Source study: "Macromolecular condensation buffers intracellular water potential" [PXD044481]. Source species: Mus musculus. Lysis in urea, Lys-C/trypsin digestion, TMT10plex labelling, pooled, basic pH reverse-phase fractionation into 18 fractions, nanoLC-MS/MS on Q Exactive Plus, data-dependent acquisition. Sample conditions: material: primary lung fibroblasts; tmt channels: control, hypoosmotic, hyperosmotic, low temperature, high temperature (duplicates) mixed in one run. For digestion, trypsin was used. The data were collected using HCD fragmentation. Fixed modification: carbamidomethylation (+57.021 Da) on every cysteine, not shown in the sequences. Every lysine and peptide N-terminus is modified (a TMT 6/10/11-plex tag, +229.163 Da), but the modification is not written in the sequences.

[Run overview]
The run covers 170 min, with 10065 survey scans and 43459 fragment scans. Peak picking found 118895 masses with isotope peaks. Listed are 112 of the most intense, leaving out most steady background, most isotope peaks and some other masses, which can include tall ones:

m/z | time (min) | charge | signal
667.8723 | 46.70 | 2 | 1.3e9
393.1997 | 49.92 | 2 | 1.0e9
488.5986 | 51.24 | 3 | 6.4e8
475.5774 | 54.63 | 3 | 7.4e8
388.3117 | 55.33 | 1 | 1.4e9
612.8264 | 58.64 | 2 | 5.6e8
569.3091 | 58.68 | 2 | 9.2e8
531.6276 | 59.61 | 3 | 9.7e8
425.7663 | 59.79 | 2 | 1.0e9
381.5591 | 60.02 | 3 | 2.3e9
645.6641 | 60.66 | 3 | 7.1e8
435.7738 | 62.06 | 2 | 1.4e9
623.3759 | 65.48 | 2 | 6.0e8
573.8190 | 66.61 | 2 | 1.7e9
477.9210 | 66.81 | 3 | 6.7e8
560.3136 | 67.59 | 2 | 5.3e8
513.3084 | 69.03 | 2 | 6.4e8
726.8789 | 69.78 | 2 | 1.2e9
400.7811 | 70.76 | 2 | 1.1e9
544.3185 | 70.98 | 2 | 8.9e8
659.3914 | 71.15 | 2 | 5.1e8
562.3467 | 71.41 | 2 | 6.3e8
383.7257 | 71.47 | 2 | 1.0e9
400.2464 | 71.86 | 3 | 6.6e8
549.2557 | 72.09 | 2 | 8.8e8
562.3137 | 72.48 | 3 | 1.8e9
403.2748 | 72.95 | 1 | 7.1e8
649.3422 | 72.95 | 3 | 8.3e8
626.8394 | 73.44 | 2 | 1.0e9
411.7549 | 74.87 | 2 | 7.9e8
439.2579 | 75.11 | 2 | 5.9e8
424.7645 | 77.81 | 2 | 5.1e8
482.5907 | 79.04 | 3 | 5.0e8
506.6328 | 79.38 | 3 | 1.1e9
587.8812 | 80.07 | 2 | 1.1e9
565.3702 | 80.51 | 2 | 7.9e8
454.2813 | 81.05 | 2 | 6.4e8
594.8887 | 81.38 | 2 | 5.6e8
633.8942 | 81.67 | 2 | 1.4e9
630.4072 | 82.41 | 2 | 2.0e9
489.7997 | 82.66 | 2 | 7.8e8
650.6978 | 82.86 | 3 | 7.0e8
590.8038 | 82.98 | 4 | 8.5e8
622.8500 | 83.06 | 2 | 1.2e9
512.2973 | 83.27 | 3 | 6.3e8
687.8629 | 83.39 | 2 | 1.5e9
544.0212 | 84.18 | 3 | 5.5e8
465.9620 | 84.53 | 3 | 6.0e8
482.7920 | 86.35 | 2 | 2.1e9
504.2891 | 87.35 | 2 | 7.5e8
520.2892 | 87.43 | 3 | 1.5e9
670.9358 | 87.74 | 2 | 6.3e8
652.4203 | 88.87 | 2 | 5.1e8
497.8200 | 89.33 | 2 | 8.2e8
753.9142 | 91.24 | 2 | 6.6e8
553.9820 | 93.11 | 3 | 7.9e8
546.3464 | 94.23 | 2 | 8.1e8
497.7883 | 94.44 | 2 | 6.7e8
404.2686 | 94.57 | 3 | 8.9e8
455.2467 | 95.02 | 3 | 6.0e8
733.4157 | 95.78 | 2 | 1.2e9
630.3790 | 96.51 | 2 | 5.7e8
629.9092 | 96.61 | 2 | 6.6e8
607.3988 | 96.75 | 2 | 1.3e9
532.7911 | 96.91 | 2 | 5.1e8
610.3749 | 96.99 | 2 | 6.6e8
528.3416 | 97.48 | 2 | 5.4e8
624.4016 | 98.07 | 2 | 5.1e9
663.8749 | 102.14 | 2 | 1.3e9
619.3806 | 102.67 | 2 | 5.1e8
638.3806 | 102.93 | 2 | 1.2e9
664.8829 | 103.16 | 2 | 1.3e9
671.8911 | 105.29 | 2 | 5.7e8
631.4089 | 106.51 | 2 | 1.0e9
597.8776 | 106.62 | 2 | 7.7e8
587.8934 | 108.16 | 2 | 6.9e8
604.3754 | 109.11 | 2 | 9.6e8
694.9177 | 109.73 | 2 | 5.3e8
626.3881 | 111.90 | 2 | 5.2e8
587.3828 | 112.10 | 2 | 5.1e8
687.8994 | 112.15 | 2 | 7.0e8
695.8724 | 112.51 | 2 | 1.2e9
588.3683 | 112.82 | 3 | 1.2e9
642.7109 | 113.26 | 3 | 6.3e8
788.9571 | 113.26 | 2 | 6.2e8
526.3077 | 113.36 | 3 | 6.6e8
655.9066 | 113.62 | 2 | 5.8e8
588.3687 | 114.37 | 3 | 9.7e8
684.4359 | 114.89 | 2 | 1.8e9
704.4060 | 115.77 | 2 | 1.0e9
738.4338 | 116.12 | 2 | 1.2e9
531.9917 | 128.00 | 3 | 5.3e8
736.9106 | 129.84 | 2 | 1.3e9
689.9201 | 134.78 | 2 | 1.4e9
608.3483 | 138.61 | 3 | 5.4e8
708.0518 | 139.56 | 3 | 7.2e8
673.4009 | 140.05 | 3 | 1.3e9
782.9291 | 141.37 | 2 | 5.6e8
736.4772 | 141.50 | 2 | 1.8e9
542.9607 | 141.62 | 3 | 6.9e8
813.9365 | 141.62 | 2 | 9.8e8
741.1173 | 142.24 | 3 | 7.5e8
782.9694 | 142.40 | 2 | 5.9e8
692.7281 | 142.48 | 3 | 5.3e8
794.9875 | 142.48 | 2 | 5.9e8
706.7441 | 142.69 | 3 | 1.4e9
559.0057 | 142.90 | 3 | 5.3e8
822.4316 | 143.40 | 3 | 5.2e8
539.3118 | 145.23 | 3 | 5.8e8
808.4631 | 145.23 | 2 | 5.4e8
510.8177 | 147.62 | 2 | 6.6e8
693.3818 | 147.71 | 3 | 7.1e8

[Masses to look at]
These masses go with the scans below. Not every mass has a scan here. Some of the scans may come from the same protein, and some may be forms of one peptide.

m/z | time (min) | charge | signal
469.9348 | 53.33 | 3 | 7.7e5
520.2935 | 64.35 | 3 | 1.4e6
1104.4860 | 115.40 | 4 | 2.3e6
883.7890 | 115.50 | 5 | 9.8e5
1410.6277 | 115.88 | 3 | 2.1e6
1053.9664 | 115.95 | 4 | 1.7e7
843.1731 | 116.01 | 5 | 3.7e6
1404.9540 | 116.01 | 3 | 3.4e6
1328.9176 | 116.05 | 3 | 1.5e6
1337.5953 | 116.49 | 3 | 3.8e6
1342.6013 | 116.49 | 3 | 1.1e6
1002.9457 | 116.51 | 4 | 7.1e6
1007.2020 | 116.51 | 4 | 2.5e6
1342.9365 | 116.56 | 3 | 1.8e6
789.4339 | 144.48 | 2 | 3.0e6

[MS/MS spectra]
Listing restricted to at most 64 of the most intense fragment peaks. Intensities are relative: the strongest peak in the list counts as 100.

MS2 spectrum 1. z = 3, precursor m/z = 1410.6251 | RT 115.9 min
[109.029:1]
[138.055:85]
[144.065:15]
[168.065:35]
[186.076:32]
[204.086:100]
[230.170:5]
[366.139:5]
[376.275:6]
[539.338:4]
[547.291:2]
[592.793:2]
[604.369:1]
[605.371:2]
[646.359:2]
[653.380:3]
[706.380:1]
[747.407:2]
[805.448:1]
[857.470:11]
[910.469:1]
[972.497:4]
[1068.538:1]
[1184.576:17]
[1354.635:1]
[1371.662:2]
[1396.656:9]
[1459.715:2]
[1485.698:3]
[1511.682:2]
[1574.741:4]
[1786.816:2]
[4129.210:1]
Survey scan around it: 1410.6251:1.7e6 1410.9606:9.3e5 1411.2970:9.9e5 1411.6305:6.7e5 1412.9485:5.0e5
Assignment: unidentified

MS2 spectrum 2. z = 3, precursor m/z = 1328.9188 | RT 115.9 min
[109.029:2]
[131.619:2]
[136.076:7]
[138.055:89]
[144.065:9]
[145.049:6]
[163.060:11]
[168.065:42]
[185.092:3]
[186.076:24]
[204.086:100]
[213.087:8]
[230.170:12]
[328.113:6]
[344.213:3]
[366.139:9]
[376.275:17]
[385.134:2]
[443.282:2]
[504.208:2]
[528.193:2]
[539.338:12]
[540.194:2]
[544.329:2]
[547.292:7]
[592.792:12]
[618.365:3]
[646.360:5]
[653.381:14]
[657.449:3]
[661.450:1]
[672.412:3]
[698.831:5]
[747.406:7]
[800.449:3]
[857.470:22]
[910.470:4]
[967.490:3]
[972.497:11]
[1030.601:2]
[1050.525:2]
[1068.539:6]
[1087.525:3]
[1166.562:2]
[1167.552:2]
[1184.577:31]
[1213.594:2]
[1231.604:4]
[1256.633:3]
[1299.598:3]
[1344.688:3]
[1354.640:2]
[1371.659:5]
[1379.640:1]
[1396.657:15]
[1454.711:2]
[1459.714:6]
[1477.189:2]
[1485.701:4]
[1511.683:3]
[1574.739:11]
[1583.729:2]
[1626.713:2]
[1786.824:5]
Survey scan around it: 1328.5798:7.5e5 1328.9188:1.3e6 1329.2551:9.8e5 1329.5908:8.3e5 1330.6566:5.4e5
Assignment: not identified

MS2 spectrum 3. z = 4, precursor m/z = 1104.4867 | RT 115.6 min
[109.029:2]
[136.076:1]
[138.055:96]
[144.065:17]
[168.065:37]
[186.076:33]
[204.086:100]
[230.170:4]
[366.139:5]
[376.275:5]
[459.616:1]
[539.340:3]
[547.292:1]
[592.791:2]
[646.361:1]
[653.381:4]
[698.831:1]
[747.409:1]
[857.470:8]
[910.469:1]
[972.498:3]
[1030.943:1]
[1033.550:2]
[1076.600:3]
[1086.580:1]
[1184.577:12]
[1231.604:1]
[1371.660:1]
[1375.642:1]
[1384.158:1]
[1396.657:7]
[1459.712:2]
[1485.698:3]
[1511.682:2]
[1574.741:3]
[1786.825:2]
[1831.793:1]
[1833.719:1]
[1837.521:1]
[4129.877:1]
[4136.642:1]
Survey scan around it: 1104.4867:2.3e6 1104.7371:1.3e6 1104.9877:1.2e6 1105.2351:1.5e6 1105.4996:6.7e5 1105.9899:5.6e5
Assignment: NVTYGTYLDDPDPDDGFNYK, glycosylated (about 1648 Da of glycan, composition uncertain)
Estimated confidence: fairly confident
Other contenders: none
What each peak is:
imm(Y) 136.076
ox HexNAc fragment 138.055
ox HexNAc fragment 144.065
ox HexNAc-2H2O 168.065
ox HexNAc-H2O 186.076
ox HexNAc 204.086
whole tag 230.170
ox HexHexNAc 366.139
y1 376.275
y2 539.340
y8(2+) 592.791
y3 653.381
y10(2+) 698.831
y5 857.470
y6 972.498
y8 1184.577
b10 1371.660
Y0(2+) 1384.158
y10 1396.657
Y1(2+) 1485.698
y11 1511.682

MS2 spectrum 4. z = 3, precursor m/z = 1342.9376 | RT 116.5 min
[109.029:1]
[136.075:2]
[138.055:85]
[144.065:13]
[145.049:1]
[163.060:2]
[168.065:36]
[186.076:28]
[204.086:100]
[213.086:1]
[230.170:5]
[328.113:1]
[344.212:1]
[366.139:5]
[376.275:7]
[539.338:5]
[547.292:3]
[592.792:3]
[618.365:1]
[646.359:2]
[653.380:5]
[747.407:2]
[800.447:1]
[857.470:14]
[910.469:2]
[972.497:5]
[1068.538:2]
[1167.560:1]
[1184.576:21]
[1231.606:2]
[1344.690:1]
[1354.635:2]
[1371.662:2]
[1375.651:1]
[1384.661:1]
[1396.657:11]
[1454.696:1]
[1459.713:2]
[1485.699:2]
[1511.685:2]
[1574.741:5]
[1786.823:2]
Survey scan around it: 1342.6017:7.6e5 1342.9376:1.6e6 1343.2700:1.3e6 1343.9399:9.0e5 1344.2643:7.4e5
Assignment: no reliable match

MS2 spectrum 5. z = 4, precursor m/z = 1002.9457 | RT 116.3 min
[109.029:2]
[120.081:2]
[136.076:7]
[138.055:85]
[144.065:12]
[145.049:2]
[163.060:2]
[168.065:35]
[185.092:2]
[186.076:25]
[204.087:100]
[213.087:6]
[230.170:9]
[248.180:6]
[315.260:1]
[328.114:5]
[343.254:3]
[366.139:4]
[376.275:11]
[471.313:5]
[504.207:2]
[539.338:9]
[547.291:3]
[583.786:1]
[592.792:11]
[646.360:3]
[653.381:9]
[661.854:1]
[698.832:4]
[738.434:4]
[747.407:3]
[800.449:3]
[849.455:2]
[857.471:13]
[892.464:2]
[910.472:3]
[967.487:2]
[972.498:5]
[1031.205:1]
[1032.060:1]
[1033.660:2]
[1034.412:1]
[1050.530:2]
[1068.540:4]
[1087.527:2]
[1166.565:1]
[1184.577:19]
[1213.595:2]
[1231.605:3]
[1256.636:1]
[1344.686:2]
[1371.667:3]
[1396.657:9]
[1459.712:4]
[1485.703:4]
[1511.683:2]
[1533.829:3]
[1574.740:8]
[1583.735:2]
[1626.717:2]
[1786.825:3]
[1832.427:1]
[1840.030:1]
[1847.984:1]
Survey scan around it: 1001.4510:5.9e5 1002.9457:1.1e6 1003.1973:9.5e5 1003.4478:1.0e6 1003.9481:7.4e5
Assignment: not identified

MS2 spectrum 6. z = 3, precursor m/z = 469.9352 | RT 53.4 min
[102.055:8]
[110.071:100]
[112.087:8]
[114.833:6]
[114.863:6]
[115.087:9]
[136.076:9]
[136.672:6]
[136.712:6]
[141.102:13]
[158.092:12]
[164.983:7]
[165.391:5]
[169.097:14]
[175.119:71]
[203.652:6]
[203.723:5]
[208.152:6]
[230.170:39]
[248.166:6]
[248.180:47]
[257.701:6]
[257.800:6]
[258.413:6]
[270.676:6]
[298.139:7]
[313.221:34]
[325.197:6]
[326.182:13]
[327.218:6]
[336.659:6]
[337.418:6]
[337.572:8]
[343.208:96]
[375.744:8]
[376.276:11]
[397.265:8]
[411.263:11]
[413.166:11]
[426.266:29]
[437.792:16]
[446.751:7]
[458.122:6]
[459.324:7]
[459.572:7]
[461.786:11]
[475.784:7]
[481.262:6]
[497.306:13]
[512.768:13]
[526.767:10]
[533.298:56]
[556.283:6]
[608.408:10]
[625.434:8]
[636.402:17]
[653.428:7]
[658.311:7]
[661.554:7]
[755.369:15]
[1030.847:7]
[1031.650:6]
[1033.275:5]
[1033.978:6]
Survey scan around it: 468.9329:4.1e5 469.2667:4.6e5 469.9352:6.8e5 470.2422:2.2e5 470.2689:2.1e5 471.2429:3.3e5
Assignment: RGPLPAEDPAR
Estimated confidence: confident
Other contenders: none
What each peak is:
imm(E) 102.055
imm(R-NH3) 112.087
y1-NH3 158.092
y1 175.119
whole tag 230.170
b3(2+) 270.676
int PAE 298.139
y3-H2O 325.197
y3-NH3 326.182
b4(2+) 327.218
y3 343.208
b5(2+) 375.744
b6(2+) 411.263
int PAED 413.166
b2-NH3 426.266
b7(2+) 475.784
b8(2+) 533.298
a4 625.434
b4-NH3 636.402
b4 653.428
y6 658.311
y7 755.369

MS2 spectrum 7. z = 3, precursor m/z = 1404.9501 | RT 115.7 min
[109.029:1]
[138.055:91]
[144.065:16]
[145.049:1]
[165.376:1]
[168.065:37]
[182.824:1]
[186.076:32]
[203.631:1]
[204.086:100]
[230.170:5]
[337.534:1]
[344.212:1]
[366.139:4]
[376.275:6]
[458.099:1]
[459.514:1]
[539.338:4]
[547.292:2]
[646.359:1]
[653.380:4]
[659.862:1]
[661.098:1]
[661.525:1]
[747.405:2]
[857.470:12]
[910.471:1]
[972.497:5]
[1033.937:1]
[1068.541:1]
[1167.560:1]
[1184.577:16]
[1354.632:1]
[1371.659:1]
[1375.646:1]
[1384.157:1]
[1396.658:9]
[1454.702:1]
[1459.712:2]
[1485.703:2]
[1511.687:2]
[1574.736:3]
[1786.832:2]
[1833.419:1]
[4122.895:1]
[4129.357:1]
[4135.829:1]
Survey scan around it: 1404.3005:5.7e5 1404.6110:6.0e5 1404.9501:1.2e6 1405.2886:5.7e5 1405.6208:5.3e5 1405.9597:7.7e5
Assignment: NVTYGTYLDDPDPDDGFNYK carrying about 1445 Da of N-glycan of unsettled composition, taking the precursor as the M+1 isotope peak
Estimated confidence: fairly confident
Other contenders: none
What each peak is:
ox HexNAc fragment 138.055
ox HexNAc fragment 144.065
ox HexNAc-2H2O 168.065
ox HexNAc-H2O 186.076
ox HexNAc 204.086
whole tag 230.170
b1 344.212
ox HexHexNAc 366.139
y1 376.275
y2 539.338
y3 653.380
y5 857.470
y6 972.497
y8-NH3 1167.560
y8 1184.577
b10-NH3 1354.632
b10 1371.659
Y0(2+) 1384.157
y10 1396.658
Y1(2+) 1485.703
y11 1511.687

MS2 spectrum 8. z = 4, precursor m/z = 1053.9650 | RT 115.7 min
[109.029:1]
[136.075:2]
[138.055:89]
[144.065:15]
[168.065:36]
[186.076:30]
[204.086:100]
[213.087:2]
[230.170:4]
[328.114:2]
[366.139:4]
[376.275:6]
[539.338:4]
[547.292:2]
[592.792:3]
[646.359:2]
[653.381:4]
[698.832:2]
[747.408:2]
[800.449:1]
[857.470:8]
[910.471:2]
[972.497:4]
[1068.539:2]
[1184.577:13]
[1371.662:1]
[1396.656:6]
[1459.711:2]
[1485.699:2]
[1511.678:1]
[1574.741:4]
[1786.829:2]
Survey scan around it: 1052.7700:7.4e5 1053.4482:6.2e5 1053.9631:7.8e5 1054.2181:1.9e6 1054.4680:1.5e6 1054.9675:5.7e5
Assignment: unassigned

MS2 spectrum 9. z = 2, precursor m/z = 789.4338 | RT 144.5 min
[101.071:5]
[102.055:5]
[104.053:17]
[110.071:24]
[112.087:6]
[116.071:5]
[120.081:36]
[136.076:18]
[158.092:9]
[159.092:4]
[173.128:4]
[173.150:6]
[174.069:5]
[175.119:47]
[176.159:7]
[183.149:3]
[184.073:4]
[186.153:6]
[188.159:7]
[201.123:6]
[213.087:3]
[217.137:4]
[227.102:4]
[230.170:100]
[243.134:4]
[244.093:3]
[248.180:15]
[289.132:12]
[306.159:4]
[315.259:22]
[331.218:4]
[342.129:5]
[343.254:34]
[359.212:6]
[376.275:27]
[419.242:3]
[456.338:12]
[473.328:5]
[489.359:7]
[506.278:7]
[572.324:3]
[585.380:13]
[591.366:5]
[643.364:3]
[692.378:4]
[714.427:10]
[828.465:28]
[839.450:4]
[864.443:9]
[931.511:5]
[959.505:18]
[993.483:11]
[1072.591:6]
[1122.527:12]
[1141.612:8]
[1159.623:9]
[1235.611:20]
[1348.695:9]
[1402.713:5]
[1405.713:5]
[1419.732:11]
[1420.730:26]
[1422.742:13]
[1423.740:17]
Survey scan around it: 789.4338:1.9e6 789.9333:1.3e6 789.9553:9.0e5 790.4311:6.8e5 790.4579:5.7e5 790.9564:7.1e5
Assignment: LLEENMLSLMR
Estimated confidence: confident
Other contenders: none
What each peak is:
imm(E) 102.055
imm(M) 104.053
imm(R-NH3) 112.087
y1-NH3 158.092
int LS-CO 173.128
y1 175.119
int LS 201.123
whole tag 230.170
int LE 243.134
int EN 244.093
y2-NH3 289.132
y2 306.159
a1 315.259
b1 343.254
y3 419.242
b2 456.338
y4 506.278
b3 585.380
b4 714.427
b5 828.465
y7 864.443
a6 931.511
b6 959.505
y8 993.483
b7 1072.591
y9 1122.527
b8-H2O 1141.612
b8 1159.623
y10 1235.611

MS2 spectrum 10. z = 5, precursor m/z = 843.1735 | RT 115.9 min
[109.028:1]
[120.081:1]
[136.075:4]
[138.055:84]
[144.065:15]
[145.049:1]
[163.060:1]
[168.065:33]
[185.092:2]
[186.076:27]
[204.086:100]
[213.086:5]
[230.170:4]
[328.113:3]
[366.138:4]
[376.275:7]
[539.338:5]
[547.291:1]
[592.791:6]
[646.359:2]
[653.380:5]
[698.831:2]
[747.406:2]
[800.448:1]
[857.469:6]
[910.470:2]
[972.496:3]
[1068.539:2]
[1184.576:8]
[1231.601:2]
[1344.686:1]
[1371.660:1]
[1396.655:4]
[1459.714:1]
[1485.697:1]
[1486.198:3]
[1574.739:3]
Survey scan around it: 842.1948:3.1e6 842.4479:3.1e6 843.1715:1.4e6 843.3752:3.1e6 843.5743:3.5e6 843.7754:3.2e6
Assignment: unidentified

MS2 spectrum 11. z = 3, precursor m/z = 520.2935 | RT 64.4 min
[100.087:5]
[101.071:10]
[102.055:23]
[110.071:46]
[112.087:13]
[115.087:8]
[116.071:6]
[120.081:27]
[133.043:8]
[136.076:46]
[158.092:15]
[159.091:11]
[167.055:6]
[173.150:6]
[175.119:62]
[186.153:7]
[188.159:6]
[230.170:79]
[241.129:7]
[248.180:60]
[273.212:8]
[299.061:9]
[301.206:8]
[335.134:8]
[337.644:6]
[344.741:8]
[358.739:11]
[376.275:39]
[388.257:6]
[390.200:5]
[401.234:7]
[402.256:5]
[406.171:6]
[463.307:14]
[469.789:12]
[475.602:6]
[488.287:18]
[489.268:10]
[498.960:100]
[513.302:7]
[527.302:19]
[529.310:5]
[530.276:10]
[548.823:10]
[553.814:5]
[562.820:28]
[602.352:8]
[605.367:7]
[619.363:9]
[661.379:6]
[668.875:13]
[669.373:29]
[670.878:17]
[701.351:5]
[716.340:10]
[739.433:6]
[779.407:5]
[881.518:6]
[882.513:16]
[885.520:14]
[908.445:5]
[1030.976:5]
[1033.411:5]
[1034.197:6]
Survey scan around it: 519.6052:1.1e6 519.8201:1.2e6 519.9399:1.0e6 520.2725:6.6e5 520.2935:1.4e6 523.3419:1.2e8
Assignment: KESYSALM(ox)R
Estimated confidence: confident
Other contenders: none
What each peak is:
imm(E) 102.055
imm(R-NH3) 112.087
imm(Y) 136.076
y1-NH3 158.092
y1 175.119
whole tag 230.170
b2(2+) 358.739
b3(2+) 402.256
precursor-CH4SO(3+) 498.960
b5(2+) 527.302
y5-CH4SO 529.310
b6-H2O(2+) 553.814
b6(2+) 562.820
b7(2+) 619.363
y7-CH4SO 779.407
y8-CH4SO 908.445

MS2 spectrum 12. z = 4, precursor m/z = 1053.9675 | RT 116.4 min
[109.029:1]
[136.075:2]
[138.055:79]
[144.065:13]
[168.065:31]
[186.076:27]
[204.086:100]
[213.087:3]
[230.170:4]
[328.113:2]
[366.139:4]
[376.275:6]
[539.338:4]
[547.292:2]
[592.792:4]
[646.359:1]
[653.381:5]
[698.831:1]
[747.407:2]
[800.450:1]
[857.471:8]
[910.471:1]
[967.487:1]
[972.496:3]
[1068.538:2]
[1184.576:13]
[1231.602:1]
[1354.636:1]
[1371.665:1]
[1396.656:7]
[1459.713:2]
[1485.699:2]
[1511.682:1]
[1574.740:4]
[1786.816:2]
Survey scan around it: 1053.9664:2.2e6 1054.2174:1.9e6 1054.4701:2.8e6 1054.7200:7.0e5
Assignment: unknown

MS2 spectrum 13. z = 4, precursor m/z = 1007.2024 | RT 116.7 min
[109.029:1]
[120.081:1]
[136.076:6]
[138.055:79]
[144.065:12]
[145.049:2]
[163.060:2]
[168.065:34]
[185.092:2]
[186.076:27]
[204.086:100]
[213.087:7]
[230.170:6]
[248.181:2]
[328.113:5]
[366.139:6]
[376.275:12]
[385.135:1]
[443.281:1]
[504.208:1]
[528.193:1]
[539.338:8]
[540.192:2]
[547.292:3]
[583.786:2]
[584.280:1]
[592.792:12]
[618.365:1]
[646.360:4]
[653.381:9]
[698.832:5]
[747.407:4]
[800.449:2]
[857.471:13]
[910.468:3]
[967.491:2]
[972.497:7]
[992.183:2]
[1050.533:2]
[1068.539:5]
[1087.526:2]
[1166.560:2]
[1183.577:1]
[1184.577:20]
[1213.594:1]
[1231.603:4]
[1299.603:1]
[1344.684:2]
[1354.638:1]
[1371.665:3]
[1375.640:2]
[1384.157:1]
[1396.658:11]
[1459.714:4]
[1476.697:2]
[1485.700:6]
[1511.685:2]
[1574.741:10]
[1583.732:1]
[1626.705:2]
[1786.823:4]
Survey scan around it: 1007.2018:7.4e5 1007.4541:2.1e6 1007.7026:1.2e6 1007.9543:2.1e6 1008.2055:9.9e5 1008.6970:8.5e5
Assignment: N(HexNAc3Hex4)VTYGTYLDDPDPDDGFNYK via the M+1 peak
Estimated confidence: fairly confident
Other contenders: none
What each peak is:
imm(F) 120.081
imm(Y) 136.076
ox HexNAc fragment 138.055
ox HexNAc fragment 144.065
ox HexNAc-2H2O 168.065
int DP-CO 185.092
ox HexNAc-H2O 186.076
ox HexNAc 204.086
int DP 213.087
whole tag 230.170
int DDP 328.113
ox HexHexNAc 366.139
y1 376.275
int PDDG 385.135
b2 443.281
ox Hex2HexNAc 528.193
y2 539.338
int PDPDD 540.192
y8-H2O(2+) 583.786
y8-NH3(2+) 584.280
y8(2+) 592.792
y3 653.381
y10(2+) 698.832
y4 800.449
y5 857.471
y6 972.497
y7 1087.526
y8-H2O 1166.560
y8 1184.577
y9 1299.603
b10-NH3 1354.638
b10 1371.665
Y0(2+) 1384.157
y10 1396.658
Y1(2+) 1485.700
y11 1511.685
b12 1583.732
y12 1626.705

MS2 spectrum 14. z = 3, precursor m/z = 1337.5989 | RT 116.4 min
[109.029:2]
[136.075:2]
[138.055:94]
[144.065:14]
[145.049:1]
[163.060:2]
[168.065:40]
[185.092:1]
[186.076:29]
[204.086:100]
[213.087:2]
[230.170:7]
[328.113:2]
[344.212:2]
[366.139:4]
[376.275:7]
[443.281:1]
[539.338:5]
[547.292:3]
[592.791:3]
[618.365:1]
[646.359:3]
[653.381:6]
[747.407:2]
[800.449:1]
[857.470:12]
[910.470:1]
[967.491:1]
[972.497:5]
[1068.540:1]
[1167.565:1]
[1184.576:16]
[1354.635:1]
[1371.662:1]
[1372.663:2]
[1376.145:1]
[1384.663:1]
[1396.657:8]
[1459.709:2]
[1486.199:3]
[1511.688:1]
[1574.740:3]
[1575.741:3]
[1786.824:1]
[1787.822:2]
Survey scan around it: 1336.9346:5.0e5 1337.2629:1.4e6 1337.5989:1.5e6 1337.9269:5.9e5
Assignment: no confident match

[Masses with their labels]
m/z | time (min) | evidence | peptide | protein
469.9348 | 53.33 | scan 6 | RGPLPAEDPAR | Plec
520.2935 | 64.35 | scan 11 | KESYSALM(ox)R | Plec
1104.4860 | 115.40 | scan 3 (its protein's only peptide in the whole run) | NVTYGTYLDDPDPDDGFNYK, glycosylated (about 1648 Da of glycan, composition uncertain) | Calu (rests on one peptide)
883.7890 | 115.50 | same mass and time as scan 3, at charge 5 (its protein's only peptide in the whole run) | NVTYGTYLDDPDPDDGFNYK plus an N-glycan near 1648 Da; its composition is open | Calu (rests on one peptide)
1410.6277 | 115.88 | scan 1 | unknown | -
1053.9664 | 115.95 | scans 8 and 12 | unknown | -
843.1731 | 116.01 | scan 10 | unknown | -
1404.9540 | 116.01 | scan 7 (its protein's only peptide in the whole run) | NVTYGTYLDDPDPDDGFNYK with an N-glycan of about 1445 Da, composition not settled, taking the precursor as the M+1 isotope peak | Calu (rests on one peptide)
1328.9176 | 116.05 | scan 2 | unknown | -
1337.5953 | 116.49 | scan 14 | unknown | -
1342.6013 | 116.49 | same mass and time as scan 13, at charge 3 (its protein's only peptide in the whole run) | N(HexNAc3Hex4)VTYGTYLDDPDPDDGFNYK via the M+1 peak | Calu (rests on one peptide)
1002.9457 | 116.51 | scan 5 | unknown | -
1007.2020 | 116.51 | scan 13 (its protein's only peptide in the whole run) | N(HexNAc3Hex4)VTYGTYLDDPDPDDGFNYK via the M+1 peak | Calu (rests on one peptide)
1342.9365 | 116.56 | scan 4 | unknown | -
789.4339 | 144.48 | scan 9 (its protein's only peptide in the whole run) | LLEENMLSLMR | Syne3 (rests on one peptide)

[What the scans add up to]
- Scans 6 and 11: 2 peptides of Plectin (Plec, Q9QXS1). These scans cover residues 130-140 and 800-808 of its 4691 residues.